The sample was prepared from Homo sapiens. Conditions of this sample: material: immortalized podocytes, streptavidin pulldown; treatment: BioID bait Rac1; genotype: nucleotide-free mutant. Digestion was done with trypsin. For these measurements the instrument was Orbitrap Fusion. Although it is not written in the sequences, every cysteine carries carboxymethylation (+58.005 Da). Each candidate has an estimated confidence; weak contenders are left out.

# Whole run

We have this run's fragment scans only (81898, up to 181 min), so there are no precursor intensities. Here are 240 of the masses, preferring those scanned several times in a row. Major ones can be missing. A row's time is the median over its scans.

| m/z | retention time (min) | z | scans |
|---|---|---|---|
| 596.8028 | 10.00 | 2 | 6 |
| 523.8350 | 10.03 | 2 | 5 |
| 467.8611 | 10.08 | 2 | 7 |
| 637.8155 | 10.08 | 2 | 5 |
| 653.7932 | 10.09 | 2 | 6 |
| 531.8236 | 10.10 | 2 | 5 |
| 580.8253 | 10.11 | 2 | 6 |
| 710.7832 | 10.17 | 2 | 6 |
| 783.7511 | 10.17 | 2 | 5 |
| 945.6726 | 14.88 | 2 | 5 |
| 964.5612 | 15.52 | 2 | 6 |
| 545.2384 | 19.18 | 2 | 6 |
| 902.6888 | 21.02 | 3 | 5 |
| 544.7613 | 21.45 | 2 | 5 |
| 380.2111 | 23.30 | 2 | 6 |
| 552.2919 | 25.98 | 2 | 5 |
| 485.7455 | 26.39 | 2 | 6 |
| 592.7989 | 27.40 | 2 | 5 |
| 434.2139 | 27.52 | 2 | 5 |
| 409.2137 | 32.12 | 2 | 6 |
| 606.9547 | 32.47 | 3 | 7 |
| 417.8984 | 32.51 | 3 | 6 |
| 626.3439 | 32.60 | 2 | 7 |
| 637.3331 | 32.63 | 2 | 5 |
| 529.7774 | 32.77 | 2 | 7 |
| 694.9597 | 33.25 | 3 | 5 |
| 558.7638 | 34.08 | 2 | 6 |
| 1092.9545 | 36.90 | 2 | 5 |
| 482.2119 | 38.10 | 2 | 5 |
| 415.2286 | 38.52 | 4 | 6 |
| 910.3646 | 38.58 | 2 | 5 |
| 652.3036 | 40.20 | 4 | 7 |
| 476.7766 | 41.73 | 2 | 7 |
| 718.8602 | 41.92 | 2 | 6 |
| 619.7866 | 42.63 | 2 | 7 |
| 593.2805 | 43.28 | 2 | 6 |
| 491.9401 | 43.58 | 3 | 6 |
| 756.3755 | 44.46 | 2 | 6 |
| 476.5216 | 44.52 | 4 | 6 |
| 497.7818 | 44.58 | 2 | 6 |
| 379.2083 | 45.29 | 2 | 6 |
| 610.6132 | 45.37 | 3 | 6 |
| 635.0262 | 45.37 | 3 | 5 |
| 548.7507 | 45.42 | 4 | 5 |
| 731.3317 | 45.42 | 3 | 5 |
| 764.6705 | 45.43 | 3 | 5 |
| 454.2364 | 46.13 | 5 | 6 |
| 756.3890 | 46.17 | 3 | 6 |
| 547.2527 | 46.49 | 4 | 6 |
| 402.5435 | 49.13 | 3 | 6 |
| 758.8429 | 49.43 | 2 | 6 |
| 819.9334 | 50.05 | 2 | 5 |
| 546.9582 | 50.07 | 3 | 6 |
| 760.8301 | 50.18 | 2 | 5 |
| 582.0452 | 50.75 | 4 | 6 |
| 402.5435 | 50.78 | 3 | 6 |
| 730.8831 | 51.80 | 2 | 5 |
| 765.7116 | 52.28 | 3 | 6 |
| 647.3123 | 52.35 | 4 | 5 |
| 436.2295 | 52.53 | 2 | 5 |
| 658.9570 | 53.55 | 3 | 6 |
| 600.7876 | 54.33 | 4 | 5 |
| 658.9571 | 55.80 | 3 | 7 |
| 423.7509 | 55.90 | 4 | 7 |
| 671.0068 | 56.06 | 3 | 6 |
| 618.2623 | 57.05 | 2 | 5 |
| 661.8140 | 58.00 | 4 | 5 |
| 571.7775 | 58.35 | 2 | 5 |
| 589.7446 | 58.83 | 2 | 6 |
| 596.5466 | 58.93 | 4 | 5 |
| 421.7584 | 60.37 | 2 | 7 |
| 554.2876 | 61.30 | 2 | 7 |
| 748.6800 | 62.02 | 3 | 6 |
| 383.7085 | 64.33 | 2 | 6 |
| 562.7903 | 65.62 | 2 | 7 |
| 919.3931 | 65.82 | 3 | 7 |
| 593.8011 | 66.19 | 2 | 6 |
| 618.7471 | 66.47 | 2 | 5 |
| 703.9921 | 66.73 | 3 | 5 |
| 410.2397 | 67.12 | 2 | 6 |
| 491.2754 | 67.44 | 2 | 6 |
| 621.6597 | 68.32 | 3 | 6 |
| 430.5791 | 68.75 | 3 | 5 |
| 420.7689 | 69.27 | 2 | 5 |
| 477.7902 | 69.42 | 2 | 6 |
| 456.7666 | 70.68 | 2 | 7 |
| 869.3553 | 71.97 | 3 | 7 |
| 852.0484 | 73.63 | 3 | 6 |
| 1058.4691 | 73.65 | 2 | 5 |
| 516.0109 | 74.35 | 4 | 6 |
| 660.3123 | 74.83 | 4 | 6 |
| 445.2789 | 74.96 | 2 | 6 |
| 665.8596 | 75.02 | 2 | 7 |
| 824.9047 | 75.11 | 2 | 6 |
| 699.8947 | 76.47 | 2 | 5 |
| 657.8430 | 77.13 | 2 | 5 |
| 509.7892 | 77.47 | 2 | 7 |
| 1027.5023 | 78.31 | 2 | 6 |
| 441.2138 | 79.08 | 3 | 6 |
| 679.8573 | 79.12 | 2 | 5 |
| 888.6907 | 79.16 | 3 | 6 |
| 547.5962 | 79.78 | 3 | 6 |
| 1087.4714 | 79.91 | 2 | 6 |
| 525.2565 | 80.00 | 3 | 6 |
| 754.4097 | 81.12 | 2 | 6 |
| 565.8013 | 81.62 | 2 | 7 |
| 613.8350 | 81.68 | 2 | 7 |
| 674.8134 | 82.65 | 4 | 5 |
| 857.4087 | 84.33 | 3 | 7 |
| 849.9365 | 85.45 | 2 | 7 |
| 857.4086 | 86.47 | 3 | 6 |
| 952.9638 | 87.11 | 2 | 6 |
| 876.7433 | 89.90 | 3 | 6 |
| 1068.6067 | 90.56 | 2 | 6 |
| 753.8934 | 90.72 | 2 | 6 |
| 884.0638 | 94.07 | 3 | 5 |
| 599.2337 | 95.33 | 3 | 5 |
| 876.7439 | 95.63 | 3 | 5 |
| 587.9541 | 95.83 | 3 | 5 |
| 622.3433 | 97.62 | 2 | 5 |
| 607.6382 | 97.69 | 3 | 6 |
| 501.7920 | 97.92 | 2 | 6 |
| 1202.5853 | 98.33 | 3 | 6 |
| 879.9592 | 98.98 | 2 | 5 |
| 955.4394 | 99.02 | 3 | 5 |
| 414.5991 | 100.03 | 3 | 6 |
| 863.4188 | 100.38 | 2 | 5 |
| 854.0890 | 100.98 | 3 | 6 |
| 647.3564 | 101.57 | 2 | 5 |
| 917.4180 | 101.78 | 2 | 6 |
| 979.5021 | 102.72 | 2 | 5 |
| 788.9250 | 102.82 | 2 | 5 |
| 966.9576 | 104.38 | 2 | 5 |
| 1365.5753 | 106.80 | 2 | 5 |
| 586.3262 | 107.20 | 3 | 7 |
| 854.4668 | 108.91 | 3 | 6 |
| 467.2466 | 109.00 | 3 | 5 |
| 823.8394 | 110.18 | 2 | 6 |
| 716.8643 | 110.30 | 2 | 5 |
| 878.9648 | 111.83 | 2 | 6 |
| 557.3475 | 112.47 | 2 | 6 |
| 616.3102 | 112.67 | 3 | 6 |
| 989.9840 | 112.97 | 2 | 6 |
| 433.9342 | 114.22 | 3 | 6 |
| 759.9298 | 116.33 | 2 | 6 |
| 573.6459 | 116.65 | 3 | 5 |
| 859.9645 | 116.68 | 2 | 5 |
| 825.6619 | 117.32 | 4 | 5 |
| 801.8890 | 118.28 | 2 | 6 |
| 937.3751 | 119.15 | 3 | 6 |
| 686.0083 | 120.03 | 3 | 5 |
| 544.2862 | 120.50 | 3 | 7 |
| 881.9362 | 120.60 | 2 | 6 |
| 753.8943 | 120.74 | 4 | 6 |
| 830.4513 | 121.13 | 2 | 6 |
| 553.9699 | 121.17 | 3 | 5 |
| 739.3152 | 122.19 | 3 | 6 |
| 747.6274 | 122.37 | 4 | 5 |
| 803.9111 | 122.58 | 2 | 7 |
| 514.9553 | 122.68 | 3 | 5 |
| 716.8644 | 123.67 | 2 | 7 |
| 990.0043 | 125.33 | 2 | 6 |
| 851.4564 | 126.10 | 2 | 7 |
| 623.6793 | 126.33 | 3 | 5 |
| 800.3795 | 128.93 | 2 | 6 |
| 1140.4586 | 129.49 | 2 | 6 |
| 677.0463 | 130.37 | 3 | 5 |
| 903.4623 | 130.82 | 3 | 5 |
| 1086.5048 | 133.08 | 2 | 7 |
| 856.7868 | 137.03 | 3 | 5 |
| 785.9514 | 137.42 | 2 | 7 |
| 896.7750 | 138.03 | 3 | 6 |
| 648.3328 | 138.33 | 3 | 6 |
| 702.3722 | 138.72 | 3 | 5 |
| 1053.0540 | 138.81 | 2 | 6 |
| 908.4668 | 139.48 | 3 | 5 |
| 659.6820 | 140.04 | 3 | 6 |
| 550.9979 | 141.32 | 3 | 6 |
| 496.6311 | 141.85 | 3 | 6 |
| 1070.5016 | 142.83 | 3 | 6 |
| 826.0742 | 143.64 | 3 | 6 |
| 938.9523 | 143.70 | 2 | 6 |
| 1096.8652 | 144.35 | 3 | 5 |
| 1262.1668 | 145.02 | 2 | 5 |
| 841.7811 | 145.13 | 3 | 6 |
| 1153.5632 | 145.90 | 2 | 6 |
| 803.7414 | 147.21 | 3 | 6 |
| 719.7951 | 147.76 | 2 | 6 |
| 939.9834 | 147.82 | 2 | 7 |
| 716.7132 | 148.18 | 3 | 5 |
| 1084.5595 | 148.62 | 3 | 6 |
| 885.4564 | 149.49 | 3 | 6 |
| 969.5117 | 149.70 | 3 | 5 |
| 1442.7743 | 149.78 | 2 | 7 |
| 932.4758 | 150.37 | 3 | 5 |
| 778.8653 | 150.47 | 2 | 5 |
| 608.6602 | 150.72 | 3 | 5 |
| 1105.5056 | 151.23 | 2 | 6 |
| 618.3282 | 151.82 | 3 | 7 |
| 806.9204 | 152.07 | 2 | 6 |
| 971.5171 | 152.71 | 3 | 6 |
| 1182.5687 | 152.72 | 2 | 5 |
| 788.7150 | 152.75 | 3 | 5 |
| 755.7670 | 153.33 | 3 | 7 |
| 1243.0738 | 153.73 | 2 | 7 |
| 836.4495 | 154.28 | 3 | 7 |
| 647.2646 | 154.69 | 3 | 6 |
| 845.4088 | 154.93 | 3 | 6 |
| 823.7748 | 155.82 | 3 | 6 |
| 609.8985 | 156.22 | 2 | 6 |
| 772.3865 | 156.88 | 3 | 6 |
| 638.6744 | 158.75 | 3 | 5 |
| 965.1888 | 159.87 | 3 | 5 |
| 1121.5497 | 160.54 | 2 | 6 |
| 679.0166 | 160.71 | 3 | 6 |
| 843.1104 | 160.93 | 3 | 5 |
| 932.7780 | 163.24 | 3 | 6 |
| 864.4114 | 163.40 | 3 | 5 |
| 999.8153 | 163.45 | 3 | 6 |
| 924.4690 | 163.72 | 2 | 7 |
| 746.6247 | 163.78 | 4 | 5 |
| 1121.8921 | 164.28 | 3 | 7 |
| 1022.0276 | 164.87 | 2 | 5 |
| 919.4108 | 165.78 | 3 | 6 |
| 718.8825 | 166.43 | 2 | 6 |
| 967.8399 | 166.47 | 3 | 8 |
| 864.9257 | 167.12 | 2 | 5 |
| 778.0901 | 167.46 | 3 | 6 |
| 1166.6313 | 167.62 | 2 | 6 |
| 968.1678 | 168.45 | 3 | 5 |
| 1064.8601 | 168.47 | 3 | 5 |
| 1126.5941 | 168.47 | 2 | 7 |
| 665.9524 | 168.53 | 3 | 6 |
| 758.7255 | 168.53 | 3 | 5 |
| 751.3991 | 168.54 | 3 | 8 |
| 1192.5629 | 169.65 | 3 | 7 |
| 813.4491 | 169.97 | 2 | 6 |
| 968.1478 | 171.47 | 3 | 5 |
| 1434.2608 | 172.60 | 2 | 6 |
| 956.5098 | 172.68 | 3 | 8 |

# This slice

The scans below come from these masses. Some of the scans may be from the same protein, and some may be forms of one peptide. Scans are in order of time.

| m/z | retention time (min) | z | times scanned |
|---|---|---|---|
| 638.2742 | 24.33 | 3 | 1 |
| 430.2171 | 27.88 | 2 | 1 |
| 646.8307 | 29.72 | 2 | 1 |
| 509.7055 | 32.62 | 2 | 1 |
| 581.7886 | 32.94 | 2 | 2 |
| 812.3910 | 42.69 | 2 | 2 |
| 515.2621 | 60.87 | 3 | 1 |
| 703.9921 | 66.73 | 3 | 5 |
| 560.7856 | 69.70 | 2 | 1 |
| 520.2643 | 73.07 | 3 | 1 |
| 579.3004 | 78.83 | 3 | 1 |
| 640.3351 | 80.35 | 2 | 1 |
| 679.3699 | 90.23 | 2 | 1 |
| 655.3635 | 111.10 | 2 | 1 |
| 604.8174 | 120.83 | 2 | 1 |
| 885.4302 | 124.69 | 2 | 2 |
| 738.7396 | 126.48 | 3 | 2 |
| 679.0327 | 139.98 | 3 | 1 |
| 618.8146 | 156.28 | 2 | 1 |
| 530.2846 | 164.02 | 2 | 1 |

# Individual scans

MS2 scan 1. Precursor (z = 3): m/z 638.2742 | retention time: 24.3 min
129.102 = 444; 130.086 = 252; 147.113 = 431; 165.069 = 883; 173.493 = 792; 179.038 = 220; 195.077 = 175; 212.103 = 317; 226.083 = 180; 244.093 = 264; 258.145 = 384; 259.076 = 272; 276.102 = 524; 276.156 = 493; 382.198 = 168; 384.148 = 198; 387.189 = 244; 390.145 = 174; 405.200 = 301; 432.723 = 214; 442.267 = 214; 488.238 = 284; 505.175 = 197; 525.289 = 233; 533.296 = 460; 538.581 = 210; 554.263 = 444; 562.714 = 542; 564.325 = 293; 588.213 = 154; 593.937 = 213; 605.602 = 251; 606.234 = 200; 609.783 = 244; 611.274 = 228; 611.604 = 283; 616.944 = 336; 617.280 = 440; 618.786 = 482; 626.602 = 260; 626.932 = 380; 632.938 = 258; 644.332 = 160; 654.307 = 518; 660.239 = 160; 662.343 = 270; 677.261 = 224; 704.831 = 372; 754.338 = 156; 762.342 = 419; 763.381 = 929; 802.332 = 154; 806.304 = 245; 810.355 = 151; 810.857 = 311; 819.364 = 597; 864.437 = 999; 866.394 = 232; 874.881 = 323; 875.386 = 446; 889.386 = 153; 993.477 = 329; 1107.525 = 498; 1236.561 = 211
Suggested sequence: M[Oxidation]QNDTAENETTEKEEK
Estimated probability: 99%
Also possible: none
Fragment matches: 864.437 y7, 763.381 y6, 819.364 y14^2+, 276.102 b2, 654.307 y11^2+, 1107.525 y9, 276.156 y2, 618.786 y10^2+, 533.296 y4, 875.386 y15-NH3^2+ M+1, 129.102 y1-H2O, 554.263 y9^2+, 617.280 parent-CH4SO^3+ M+1, 147.113 y1, 762.342 y13^2+, 258.145 y2-H2O, 704.831 y12^2+, 616.944 parent-CH4SO^3+, 993.477 y8, 874.881 y15-NH3^2+, 212.103 b2-CH4SO, 810.857 y14-NH3^2+, 405.200 y3, 488.238 y8-H2O^2+, 259.076 b2-NH3, 662.343 y5, 244.093 internal EN, 130.086 y1-NH3, 806.304 b7, 609.783 y10-H2O^2+, 387.189 y3-H2O, 677.261 b6, 432.723 y7^2+, 1236.561 y10, 505.175 b4, 226.083 internal EN-H2O, 390.145 b3, 382.198 y6^2+, 660.239 b6-NH3, 644.332 y5-H2O, 588.213 b5-H2O, 810.355 y14-H2O^2+

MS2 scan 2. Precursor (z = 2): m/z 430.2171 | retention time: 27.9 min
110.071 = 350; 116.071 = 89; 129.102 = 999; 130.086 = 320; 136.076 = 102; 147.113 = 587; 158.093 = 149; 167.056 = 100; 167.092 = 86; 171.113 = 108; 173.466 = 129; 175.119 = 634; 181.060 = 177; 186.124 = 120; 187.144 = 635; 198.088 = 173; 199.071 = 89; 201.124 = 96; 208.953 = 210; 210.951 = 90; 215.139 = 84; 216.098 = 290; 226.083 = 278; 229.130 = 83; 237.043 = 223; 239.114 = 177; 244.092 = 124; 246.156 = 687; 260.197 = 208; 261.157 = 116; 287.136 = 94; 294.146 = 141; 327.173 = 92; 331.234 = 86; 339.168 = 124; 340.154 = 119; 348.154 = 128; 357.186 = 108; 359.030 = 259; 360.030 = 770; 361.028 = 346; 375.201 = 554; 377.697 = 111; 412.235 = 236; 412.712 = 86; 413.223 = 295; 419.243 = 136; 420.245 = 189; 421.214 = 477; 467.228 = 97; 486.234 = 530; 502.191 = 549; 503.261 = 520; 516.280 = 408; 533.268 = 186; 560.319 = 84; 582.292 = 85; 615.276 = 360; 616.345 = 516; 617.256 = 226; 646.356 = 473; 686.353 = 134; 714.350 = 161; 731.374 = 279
Suggested sequence: QDLQEAR
Estimated probability: 99%
Also possible: none
Fragment matches: 246.156 y2, 175.119 y1, 375.201 y3, 486.234 y4-NH3, 503.261 y4, 616.345 y5, 421.214 parent-H2O^2+, 216.098 a2, 731.374 y6, 226.083 b2-H2O, 714.350 y6-NH3, 158.093 y1-NH3, 244.092 b2, 339.168 b3-H2O, 340.154 b3-NH3, 357.186 y3-H2O, 467.228 b4-H2O, 229.130 y2-NH3

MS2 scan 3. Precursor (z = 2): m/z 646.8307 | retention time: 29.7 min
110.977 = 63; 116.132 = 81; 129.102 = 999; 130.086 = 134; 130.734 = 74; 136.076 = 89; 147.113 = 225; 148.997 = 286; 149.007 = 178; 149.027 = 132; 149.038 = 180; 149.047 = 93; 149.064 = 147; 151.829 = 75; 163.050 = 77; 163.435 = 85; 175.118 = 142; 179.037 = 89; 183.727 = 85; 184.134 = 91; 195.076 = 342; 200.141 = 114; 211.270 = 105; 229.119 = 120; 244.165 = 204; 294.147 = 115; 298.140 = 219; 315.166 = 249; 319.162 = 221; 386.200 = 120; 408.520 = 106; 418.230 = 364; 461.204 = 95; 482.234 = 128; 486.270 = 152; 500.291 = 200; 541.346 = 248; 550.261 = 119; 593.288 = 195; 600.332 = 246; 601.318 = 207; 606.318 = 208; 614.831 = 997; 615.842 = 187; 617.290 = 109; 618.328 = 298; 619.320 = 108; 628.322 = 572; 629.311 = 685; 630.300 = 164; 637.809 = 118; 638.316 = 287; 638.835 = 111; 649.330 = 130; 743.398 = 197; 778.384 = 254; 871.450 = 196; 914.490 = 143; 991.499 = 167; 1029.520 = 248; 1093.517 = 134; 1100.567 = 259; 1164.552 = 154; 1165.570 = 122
Suggested sequence: KADSLEVQQM[Oxidation]K
Estimated probability: 99%
Also possible: none
Fragment matches: 129.102 y1-H2O, 614.831 parent-CH4SO^2+, 638.316 parent-NH3^2+, 778.384 y6, 315.166 b3, 1029.520 y9-CH4SO, 147.113 y1, 298.140 b3-NH3, 743.398 b7, 871.450 b8, 1164.552 y10, 486.270 y4-CH4SO, 914.490 y8-CH4SO, 130.086 y1-NH3, 1093.517 y9, 649.330 y5, 550.261 y4, 294.147 y2, 200.141 b2

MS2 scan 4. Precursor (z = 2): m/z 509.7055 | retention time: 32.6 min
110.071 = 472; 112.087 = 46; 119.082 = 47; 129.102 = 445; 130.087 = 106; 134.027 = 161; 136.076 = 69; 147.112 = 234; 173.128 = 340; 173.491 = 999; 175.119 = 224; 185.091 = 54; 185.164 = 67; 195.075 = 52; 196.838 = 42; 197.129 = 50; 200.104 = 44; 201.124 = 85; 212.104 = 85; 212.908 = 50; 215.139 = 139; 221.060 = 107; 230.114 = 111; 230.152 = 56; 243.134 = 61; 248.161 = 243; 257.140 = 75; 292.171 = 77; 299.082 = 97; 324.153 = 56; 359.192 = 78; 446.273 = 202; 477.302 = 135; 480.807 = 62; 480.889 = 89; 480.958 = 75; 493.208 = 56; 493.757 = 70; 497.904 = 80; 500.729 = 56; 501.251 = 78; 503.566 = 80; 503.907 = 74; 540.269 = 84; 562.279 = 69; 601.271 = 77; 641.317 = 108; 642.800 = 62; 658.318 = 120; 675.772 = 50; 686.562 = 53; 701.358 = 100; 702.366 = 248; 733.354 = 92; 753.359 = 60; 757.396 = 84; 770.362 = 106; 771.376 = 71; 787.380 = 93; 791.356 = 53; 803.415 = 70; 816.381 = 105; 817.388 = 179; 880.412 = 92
Suggested sequence: CSETYETK
Estimated probability: 99%
Also possible: none
Fragment matches: 129.102 y1-H2O, 248.161 y2, 147.112 y1, 134.027 a1, 641.317 y5, 221.060 a2, 770.362 y6, 130.087 y1-NH3, 540.269 y4, 359.192 y3-H2O, 136.076 immonium Y, 230.152 y2-H2O

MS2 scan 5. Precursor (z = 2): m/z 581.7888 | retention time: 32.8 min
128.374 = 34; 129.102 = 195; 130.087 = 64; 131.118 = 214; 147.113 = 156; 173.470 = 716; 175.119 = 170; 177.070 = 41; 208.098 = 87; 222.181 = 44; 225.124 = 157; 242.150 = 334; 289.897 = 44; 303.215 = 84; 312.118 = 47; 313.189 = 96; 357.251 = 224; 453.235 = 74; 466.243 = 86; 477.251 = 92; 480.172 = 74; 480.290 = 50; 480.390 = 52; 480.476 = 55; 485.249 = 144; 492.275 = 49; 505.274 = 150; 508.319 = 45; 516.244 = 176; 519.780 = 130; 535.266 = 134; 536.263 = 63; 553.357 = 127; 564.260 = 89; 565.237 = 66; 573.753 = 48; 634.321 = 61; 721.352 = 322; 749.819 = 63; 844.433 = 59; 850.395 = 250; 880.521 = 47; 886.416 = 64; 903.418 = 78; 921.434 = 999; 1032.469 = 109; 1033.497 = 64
Suggested sequence: LQAESESAATR
Estimated probability: 99%
Also possible: none
Fragment matches: 921.434 y9, 242.150 b2, 721.352 y7, 850.395 y8, 516.244 y10-H2O^2+, 175.119 y1, 225.124 b2-NH3, 505.274 y5, 1032.469 y10-NH3, 313.189 b3, 903.418 y9-H2O, 634.321 y6

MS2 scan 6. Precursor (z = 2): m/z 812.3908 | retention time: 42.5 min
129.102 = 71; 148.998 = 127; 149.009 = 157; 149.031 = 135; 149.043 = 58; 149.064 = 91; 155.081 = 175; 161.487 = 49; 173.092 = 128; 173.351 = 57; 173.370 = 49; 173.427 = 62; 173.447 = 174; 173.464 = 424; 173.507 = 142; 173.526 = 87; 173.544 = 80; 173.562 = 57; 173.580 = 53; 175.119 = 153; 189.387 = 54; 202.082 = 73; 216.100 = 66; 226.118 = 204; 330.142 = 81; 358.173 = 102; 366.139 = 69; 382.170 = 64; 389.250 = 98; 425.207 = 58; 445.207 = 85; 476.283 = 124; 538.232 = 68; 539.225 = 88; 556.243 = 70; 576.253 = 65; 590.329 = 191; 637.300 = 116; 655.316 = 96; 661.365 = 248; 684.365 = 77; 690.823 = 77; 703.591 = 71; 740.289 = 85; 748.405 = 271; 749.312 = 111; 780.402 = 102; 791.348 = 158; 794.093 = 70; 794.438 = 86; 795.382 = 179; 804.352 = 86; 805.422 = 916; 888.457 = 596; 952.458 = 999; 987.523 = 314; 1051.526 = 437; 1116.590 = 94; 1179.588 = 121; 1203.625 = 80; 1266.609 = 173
Suggested sequence: ATANSQVM[Oxidation]GSANSTLR
Estimated probability: 99%
Also possible: none
Fragment matches: 952.458 y9, 805.422 y8, 888.457 y9-CH4SO, 1051.526 y10, 987.523 y10-CH4SO, 748.405 y7, 661.365 y6, 226.118 b3-H2O, 590.329 y5, 155.081 b2-H2O, 1266.609 y12, 175.119 y1, 173.092 b2, 476.283 y4, 1179.588 y11, 358.173 b4, 389.250 y3, 655.316 b7-NH3, 445.207 b5, 330.142 internal NSQ, 690.823 y13^2+, 202.082 internal NS, 556.243 b6-NH3, 216.100 internal SQ

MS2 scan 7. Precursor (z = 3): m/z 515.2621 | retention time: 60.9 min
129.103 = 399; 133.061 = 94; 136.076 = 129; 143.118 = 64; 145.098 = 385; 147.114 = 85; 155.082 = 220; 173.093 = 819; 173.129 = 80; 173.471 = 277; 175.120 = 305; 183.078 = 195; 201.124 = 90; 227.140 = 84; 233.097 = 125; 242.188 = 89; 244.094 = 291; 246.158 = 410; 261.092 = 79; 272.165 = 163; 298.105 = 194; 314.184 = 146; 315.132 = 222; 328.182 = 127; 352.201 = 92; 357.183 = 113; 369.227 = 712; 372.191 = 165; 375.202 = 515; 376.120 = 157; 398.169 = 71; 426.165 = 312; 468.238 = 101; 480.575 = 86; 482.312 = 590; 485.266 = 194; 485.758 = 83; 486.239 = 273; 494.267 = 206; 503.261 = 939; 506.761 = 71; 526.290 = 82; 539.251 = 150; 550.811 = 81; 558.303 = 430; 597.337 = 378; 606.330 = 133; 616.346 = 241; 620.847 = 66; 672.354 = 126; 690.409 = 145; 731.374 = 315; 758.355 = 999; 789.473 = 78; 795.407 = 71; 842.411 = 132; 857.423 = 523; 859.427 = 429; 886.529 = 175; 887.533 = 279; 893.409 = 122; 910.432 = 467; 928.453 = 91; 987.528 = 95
Compared with scan 2, this peptide measures about 684.34 Da heavier. The peaks in common include scan 2's y1, y2, y3, y4, y5 and y6.
Suggested sequence: EADQLKQDLQEAR
Estimated probability: 99%
Also possible: none
Fragment matches: 503.261 y4, 173.093 a2, 375.202 y3, 910.432 b8-H2O, 859.427 y7, 246.158 y2, 731.374 y6, 426.165 b4-H2O, 175.120 y1, 244.094 internal DQ, 486.239 y4-NH3, 616.346 y5, 315.132 internal ADQ, 494.267 y8^2+, 183.078 b2-H2O, 298.105 b3-H2O, 485.266 y8-H2O^2+, 372.191 internal KQD, 539.251 b5-H2O, 606.330 y10-NH3^2+, 842.411 y7-NH3, 672.354 y11^2+, 357.183 y6-H2O^2+, 987.528 y8, 242.188 internal LK, 485.758 y8-NH3^2+, 550.811 y9^2+, 795.407 b7-H2O
Likely co-fragmented peptide: TAVCDIPPR (2+), giving 272.165 b3, 369.227 y3, 482.312 y4, 597.337 y5, 758.355 y6, 857.423 y7

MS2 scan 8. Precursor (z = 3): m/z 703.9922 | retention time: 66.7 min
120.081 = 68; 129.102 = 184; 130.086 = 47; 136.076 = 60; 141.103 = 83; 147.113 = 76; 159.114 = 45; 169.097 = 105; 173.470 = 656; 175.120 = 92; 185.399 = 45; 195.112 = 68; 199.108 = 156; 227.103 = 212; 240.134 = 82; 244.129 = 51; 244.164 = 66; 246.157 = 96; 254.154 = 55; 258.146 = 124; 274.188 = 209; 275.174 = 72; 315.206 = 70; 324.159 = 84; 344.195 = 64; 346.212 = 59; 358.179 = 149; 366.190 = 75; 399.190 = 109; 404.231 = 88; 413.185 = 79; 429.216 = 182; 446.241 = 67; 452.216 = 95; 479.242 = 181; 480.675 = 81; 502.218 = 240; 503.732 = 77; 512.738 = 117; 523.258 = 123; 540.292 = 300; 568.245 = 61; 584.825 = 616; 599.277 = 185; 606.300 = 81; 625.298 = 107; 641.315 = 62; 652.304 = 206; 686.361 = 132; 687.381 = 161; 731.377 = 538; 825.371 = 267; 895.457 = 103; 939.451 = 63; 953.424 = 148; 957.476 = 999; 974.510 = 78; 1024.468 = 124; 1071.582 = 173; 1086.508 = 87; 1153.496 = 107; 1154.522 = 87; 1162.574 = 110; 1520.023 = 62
Suggested sequence: KEDEPPEQAEPEPTEAWK
Estimated probability: 99%
Also possible: none
Fragment matches: 957.476 y8, 731.377 y6, 825.371 b7, 502.218 b4, 599.277 b5, 129.102 y1-H2O, 479.242 y8^2+, 953.424 b8, 258.146 b2, 1024.468 b9, 523.258 internal PPEQA, 512.738 b9^2+, 399.190 internal PTEA, 1153.496 b10, 452.216 internal PPEQ, 404.231 y3, 1086.508 y9, 324.159 internal EPP, 240.134 b2-H2O, 413.185 b7^2+, 503.732 b9-H2O^2+, 147.113 y1, 366.190 y6^2+, 939.451 y8-H2O, 568.245 b10-H2O^2+, 130.086 y1-NH3

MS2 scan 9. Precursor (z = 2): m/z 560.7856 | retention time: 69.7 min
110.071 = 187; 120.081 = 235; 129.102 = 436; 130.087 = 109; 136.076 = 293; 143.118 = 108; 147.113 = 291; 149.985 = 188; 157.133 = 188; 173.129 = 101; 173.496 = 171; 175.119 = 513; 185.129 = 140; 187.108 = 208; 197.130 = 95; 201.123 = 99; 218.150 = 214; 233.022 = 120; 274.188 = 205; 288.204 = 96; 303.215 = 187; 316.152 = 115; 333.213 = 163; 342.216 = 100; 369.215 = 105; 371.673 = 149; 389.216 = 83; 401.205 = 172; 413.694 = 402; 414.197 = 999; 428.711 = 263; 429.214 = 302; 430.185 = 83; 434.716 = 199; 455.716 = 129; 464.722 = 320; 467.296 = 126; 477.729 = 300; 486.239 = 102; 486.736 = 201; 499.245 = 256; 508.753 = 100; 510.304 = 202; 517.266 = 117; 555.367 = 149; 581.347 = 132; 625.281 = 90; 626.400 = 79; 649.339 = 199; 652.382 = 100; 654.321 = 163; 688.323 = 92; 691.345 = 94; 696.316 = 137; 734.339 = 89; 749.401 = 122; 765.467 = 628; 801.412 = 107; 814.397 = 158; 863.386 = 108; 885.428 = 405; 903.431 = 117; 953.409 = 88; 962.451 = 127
Suggested sequence: [Gln->pyro-Glu]-QLEIHSPDAK
Estimated probability: 70%
Also possible: something unlisted (prob. 30%)
Fragment matches: 129.102 y1-H2O, 147.113 y1, 499.245 y5-H2O, 218.150 y2, 110.071 immonium H, 654.321 y6, 749.401 y7-H2O, 517.266 y5, 903.431 b8, 316.152 y3-NH3, 130.087 y1-NH3, 201.123 y2-NH3, 197.130 a2, 691.345 b6

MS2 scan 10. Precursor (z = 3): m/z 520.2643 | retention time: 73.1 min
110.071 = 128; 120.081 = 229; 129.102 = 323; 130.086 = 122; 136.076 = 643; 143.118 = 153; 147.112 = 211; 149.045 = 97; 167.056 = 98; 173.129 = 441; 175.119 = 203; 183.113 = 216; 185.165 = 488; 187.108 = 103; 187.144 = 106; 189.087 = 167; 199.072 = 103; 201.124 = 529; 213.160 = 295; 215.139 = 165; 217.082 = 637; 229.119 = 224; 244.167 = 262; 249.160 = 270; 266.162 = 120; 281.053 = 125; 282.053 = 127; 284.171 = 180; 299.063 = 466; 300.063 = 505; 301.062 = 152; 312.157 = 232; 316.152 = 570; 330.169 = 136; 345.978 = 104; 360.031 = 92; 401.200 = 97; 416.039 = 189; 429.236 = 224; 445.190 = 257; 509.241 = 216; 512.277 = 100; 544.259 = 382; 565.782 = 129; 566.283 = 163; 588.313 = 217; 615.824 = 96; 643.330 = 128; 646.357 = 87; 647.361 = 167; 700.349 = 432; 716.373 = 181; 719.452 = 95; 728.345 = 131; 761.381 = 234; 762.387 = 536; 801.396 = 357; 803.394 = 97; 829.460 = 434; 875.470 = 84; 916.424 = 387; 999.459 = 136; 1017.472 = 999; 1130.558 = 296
Suggested sequence: LSEVITDTGVVCHK
Estimated probability: 99%
Also possible: none
Fragment matches: 1017.472 y9, 316.152 internal SEV, 201.124 b2, 173.129 a2, 700.349 y6, 916.424 y8, 544.259 y4, 801.396 y7, 129.102 y1-H2O, 1130.558 y10, 445.190 y3, 312.157 b3-H2O, 429.236 b4, 183.113 b2-H2O, 509.241 y9^2+, 147.112 y1, 284.171 y2, 566.283 y10^2+ M+1, 999.459 y9-H2O, 330.169 b3, 565.782 y10^2+, 110.071 immonium H, 643.330 y5, 130.086 y1-NH3, 266.162 y2-H2O, 401.200 y7^2+

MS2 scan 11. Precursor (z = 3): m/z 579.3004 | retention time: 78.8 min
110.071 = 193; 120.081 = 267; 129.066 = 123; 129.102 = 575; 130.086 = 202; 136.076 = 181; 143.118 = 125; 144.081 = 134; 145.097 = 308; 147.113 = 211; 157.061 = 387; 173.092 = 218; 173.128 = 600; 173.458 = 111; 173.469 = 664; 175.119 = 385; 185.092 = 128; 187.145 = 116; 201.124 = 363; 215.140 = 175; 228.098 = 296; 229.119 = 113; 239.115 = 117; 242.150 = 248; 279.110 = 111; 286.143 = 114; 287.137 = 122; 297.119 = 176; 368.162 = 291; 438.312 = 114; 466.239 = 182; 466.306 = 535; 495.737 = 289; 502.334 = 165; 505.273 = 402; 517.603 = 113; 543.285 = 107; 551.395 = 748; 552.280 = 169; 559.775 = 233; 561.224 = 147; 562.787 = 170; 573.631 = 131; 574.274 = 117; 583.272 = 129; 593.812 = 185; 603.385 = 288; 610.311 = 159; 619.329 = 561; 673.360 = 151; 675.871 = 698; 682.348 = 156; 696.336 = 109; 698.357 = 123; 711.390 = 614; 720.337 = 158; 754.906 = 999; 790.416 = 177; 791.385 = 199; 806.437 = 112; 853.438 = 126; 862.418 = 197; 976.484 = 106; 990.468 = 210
Suggested sequence: [Formyl]-QASALIDRPAPHFER
Estimated probability: 90%
Also possible: none
Fragment matches: 754.906 y13^2+, 675.871 y11^2+, 711.390 y12^2+, 619.329 y10^2+, 505.273 y8^2+, 157.061 b1, 175.119 y1, 228.098 b2, 368.162 b4-H2O, 120.081 immonium F, 110.071 immonium H, 297.119 b3-H2O, 562.787 y9^2+, 573.631 parent-NH3^3+, 853.438 y7, 129.066 a1, 287.137 a3

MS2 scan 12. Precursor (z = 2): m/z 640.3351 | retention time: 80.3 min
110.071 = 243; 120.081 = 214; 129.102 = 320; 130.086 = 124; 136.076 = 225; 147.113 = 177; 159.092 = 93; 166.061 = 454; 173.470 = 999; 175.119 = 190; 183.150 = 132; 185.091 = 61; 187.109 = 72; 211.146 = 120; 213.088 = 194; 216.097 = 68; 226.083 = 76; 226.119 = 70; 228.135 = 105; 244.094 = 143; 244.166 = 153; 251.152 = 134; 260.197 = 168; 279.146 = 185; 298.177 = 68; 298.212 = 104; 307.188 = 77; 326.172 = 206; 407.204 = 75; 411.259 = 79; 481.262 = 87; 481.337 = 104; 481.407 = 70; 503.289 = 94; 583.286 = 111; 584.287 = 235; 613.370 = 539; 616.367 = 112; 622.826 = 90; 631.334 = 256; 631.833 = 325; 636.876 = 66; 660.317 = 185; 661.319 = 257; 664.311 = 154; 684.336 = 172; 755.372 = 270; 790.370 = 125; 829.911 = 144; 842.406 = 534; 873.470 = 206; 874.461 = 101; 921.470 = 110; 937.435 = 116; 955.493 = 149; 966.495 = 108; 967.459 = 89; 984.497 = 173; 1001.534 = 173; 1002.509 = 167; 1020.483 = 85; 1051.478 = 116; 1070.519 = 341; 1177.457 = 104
Suggested sequence: [Formyl]-HLQEQLNELK
Estimated probability: 90%
Also possible: none
Fragment matches: 166.061 b1, 631.833 parent-NH3^2+, 129.102 y1-H2O, 631.334 parent-H2O^2+, 110.071 immonium H, 873.470 y7, 279.146 b2, 147.113 y1, 984.497 y8-NH3, 1001.534 y8, 260.197 y2, 664.311 b5, 251.152 a2, 130.086 y1-NH3, 616.367 y5, 503.289 y4, 1020.483 b8, 407.204 b3

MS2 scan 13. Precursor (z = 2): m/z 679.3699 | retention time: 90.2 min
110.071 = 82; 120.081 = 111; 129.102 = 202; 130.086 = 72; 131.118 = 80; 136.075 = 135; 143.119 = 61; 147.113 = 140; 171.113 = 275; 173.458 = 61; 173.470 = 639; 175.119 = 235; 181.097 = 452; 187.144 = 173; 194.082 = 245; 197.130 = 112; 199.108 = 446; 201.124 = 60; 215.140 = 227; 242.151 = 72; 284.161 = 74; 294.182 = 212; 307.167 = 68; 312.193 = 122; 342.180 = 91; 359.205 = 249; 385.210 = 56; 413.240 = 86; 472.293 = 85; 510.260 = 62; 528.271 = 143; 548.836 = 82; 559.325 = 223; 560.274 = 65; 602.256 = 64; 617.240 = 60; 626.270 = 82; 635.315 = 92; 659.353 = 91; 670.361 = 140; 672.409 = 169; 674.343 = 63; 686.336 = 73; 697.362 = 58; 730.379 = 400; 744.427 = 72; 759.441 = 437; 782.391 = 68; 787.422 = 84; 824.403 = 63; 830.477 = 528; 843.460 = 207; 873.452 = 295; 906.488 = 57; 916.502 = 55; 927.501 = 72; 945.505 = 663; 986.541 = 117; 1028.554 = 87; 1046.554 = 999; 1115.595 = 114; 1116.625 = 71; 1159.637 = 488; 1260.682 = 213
Suggested sequence: PTITDASLSLPSR
Estimated probability: 99%
Also possible: none
Fragment matches: 1046.554 y10, 945.505 y9, 830.477 y8, 1159.637 y11, 181.097 b2-H2O, 199.108 b2, 759.441 y7, 171.113 a2, 359.205 y3, 175.119 y1, 215.140 internal TI, 559.325 y5, 1260.682 y12, 294.182 b3-H2O, 187.144 internal TI-CO, 672.409 y6, 528.271 b5, 670.361 parent-H2O^2+, 312.193 b3, 197.130 internal TI-H2O, 342.180 y3-NH3, 1028.554 y10-H2O, 413.240 b4, 472.293 y4, 686.336 b7, 927.501 y9-H2O, 510.260 b5-H2O, 201.124 internal SL, 385.210 internal SLPS

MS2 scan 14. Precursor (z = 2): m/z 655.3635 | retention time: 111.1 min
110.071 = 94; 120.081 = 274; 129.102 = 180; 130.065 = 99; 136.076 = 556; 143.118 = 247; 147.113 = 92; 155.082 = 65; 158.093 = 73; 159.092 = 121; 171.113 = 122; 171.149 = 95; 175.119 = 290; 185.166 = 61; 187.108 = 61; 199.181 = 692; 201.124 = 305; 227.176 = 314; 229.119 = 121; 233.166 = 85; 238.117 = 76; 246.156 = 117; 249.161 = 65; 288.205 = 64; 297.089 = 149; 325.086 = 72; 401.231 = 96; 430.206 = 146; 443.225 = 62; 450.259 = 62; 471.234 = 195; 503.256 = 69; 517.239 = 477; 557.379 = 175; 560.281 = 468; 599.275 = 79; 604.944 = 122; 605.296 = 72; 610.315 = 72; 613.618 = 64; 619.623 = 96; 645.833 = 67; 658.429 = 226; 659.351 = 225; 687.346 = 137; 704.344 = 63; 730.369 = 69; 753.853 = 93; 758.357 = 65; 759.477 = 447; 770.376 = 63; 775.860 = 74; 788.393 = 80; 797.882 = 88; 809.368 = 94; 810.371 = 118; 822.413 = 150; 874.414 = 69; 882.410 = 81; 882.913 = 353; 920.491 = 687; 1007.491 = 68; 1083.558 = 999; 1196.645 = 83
Suggested sequence: LLYCTTGVLLR
Estimated probability: 99%
Also possible: none
Fragment matches: 1083.558 y9, 199.181 a2, 920.491 y8, 136.076 immonium Y, 759.477 y7, 227.176 b2, 175.119 y1, 658.429 y6, 557.379 y5, 297.089 internal YC-CO, 810.371 b7, 1196.645 y10, 158.093 y1-NH3, 325.086 internal YC, 288.205 y2

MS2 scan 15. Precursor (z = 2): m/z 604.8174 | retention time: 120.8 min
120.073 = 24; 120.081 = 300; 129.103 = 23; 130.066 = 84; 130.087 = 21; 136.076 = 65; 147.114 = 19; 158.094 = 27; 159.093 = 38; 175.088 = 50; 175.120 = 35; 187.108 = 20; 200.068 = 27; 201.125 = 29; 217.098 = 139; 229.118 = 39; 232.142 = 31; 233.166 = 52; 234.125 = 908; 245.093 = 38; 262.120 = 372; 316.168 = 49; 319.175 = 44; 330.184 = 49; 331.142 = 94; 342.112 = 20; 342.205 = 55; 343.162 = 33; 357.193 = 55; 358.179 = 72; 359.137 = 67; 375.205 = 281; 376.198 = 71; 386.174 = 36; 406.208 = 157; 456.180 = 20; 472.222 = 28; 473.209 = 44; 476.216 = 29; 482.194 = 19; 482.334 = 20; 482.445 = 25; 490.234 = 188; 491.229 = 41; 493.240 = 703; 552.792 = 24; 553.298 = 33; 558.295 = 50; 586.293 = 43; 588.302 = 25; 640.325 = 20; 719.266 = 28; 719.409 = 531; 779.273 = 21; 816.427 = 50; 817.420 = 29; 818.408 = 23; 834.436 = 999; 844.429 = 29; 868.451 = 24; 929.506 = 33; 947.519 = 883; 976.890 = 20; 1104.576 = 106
Suggested sequence: NFLDLISSSGR
Estimated probability: 99%
Also possible: none
Fragment matches: 834.436 y8, 234.125 a2, 947.519 y9, 493.240 y5, 719.409 y7, 262.120 b2, 120.081 immonium F, 375.205 b3, 490.234 b4, 406.208 y4, 358.179 b3-NH3, 357.193 b3-H2O, 342.205 internal LDL, 816.427 y8-H2O, 473.209 b4-NH3, 319.175 y3, 586.293 b5-NH3, 229.118 internal LD, 245.093 b2-NH3, 175.120 y1, 929.506 y9-H2O, 232.142 y2, 201.125 internal IS, 476.216 y5-NH3, 472.222 b4-H2O, 158.094 y1-NH3

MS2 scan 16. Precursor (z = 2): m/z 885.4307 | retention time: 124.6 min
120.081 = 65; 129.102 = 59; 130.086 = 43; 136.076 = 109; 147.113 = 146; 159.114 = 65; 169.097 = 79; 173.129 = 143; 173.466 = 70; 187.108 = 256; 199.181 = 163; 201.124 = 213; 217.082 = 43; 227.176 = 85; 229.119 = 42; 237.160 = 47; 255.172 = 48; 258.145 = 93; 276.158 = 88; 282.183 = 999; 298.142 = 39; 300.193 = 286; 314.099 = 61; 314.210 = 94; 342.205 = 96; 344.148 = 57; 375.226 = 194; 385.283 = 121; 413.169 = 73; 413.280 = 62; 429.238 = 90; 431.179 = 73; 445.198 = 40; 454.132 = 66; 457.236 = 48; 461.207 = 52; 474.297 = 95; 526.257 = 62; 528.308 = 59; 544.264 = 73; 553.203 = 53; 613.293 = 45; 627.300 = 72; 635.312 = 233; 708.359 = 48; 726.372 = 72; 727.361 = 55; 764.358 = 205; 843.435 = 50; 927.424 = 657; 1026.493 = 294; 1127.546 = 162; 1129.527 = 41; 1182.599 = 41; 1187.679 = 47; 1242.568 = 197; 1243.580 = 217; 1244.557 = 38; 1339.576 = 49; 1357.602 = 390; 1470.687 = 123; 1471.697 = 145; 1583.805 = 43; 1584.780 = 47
Suggested sequence: VSLLDDTVYECVVEK
Estimated probability: 99%
Also possible: none
Fragment matches: 282.183 b3-H2O, 927.424 y7, 1357.602 y11, 1026.493 y8, 300.193 b3, 187.108 b2, 635.312 y5, 1243.580 y10 M+1, 201.124 internal SL, 764.358 y6, 1242.568 y10, 375.226 y3, 199.181 internal LL-CO, 1127.546 y9, 147.113 y1, 1471.697 y12 M+1, 173.129 internal SL-CO, 1470.687 y12, 385.283 a4, 136.076 immonium Y, 342.205 internal LLD, 474.297 y4, 314.210 internal SLL, 258.145 y2-H2O, 429.238 internal SLLD, 276.158 y2, 227.176 internal LL, 169.097 b2-H2O, 431.179 internal DDTV, 726.372 b7-H2O, 454.132 internal YEC, 159.114 a2, 413.280 b4, 528.308 b5, 129.102 y1-H2O, 344.148 internal LDD, 553.203 internal VYEC, 1339.576 y11-H2O, 457.236 internal LLDD, 217.082 internal DT, 130.086 y1-NH3, 229.119 internal LD, 445.198 internal LDDT

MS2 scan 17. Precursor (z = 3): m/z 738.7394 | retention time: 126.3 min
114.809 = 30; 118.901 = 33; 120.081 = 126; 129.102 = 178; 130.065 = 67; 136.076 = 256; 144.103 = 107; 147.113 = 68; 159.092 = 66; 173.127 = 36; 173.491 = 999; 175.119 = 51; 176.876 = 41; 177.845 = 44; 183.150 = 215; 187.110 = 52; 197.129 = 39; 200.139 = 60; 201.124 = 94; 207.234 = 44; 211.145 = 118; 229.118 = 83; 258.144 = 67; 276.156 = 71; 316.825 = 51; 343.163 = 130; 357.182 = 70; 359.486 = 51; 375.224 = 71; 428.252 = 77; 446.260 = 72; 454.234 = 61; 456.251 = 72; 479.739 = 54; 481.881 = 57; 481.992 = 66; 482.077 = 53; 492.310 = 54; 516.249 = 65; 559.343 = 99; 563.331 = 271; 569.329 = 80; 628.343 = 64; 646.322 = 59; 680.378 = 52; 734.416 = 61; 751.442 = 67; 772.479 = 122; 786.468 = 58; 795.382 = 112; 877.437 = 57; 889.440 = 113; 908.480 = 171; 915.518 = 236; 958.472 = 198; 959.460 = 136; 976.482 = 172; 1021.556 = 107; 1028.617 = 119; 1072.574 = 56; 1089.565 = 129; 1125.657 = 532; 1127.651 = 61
Suggested sequence: SKGDQPLYSIPIENILAVEK
Estimated probability: 99%
Also possible: none
Fragment matches: 1125.657 y10, 563.331 y10^2+, 136.076 immonium Y, 915.518 y8, 183.150 internal PL-CO, 958.472 b9-H2O, 129.102 y1-H2O, 976.482 b9, 959.460 b9-NH3, 1089.565 b10, 1028.617 y9, 211.145 internal PL, 889.440 b8, 559.343 y5, 201.124 internal SI, 229.118 internal VE, 428.252 y4-H2O, 446.260 y4, 375.224 y3, 276.156 y2, 147.113 y1, 258.144 y2-H2O, 130.065 y2-NH3^2+, 516.249 b5, 454.234 internal DQPL, 786.468 y7, 479.739 b9-H2O^2+, 173.127 internal SI-CO

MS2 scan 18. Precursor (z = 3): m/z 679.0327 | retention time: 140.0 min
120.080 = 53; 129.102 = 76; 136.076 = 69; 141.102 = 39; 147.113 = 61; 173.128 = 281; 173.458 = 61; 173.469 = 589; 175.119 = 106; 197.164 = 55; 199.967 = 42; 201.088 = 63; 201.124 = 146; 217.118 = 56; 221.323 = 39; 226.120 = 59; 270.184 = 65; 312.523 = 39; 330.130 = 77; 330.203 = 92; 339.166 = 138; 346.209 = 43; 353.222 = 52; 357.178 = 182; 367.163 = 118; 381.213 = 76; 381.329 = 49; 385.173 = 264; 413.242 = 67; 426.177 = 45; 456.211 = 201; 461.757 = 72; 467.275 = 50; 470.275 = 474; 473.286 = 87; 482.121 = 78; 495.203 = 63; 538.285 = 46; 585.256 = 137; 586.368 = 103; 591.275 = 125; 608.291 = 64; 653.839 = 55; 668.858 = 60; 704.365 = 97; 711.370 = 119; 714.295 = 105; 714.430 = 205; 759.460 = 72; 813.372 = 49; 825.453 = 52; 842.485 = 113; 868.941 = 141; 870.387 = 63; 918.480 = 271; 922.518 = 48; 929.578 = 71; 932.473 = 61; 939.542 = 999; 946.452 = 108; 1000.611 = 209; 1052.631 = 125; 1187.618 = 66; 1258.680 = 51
Suggested sequence: [Gln->pyro-Glu]-QSSVAEEVGLLPQQIQAVR
Estimated probability: 99%
Also possible: none
Fragment matches: 939.542 y8, 470.275 y8^2+, 385.173 b4, 714.430 y6, 456.211 b5, 357.178 a4, 585.256 b6, 1052.631 y9, 367.163 b4-H2O, 842.485 y7, 175.119 y1, 714.295 b7, 586.368 y5, 473.286 y4, 330.130 internal AEE, 461.757 y8-NH3^2+, 270.184 internal VGL, 870.387 b9, 201.088 internal AE, 226.120 internal PQ, 825.453 y7-NH3, 813.372 b8, 922.518 y8-NH3

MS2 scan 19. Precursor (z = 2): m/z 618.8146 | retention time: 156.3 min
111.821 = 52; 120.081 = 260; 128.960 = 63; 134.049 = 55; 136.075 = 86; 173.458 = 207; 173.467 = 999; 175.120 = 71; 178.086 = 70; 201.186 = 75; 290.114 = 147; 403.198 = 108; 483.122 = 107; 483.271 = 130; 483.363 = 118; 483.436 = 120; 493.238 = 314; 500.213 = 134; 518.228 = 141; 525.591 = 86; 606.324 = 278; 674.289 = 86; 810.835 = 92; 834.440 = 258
Relative to scan 15, this peptide measures about 27.99 Da heavier. Shared peaks include that scan's y1, y5 and y8. Shifted by that mass: scan 15's b2 to 290.114, b3 to 403.198, b4 to 518.228.
Suggested sequence: [Formyl]-NFLDLISSSGR
Estimated probability: 90%
Also possible: none
Fragment matches: 493.238 y5, 606.324 y6, 120.081 immonium F, 834.440 y8, 290.114 b2, 518.228 b4, 500.213 b4-H2O, 403.198 b3, 175.120 y1

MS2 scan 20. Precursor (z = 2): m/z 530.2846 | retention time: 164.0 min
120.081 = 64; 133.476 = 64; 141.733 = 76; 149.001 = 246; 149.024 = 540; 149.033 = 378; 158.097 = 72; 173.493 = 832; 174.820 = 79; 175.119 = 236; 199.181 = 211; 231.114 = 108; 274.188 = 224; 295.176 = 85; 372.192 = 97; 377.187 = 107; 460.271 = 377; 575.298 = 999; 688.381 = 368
Suggested sequence: [Gln->pyro-Glu]-QFLIDWVR
Estimated probability: 99%
Also possible: none
Fragment matches: 575.298 y4, 460.271 y3, 688.381 y5, 175.119 y1, 274.188 y2, 231.114 a2, 372.192 b3, 120.081 immonium F

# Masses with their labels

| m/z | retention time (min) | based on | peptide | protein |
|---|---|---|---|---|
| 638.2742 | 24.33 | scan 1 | M[Oxidation]QNDTAENETTEKEEK | CALD1 |
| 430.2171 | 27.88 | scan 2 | QDLQEAR | NF2 |
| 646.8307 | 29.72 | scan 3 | KADSLEVQQM[Oxidation]K | NF2 |
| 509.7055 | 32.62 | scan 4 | CSETYETK | SUN2 (or a close relative) |
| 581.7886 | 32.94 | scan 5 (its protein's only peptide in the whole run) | LQAESESAATR | SIPA1 (rests on one peptide) |
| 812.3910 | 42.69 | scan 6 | ATANSQVM[Oxidation]GSANSTLR | GPRC5C |
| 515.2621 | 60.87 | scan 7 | EADQLKQDLQEAR | NF2 |
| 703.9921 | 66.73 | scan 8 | KEDEPPEQAEPEPTEAWK | EPB41 |
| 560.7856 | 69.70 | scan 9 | [Gln->pyro-Glu]-QLEIHSPDAK (uncertain) | SNTB1, if the peptide is right |
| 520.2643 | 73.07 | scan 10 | LSEVITDTGVVCHK | RASA3 |
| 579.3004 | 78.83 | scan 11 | [Formyl]-QASALIDRPAPHFER | EPB41 |
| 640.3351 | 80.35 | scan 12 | [Formyl]-HLQEQLNELK | NF2 |
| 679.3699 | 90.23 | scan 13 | PTITDASLSLPSR | CALD1 |
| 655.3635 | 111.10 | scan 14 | LLYCTTGVLLR | DHX29 (or a close relative) |
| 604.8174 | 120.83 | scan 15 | NFLDLISSSGR | RASA3 |
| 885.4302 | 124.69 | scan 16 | VSLLDDTVYECVVEK | EPB41 |
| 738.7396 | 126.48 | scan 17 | SKGDQPLYSIPIENILAVEK | RASA3 |
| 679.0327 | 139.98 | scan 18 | [Gln->pyro-Glu]-QSSVAEEVGLLPQQIQAVR | SUN2 |
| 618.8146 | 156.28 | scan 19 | [Formyl]-NFLDLISSSGR | RASA3 |
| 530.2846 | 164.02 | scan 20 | [Gln->pyro-Glu]-QFLIDWVR | DHX29 |

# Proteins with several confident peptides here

- Scans 1 and 13: 2 peptides of Caldesmon (CALD1, Q05682). These scans cover residues 123-135 and 137-152 of its 793 residues.
- Scans 2, 3, 7 and 12: 4 peptides of Merlin (NF2, P35240). These scans cover residues 312-322, 450-462 and 534-543 of its 595 residues.
- Scans 4 and 18: 2 peptides of SUN domain-containing protein 2 (SUN2, Q9UH99). These scans cover residues 432-450 and 563-570 of its 717 residues. 1 of the peptides could also come from a close relative.
- Scans 8, 11 and 16: 3 peptides of Protein 4.1 (EPB41, P11171). These scans cover residues 214-228, 519-533 and 598-615 of its 864 residues.
- Scans 10, 15, 17 and 19: 3 peptides of Ras GTPase-activating protein 3 (RASA3, Q14644). These scans cover residues 133-146, 556-566 and 615-634 of its 834 residues.
- Scans 14 and 20: 2 peptides of ATP-dependent RNA helicase DHX29 (DHX29, Q7Z478). These scans cover residues 381-388 and 675-685 of its 1369 residues. 1 of the peptides could also come from a close relative.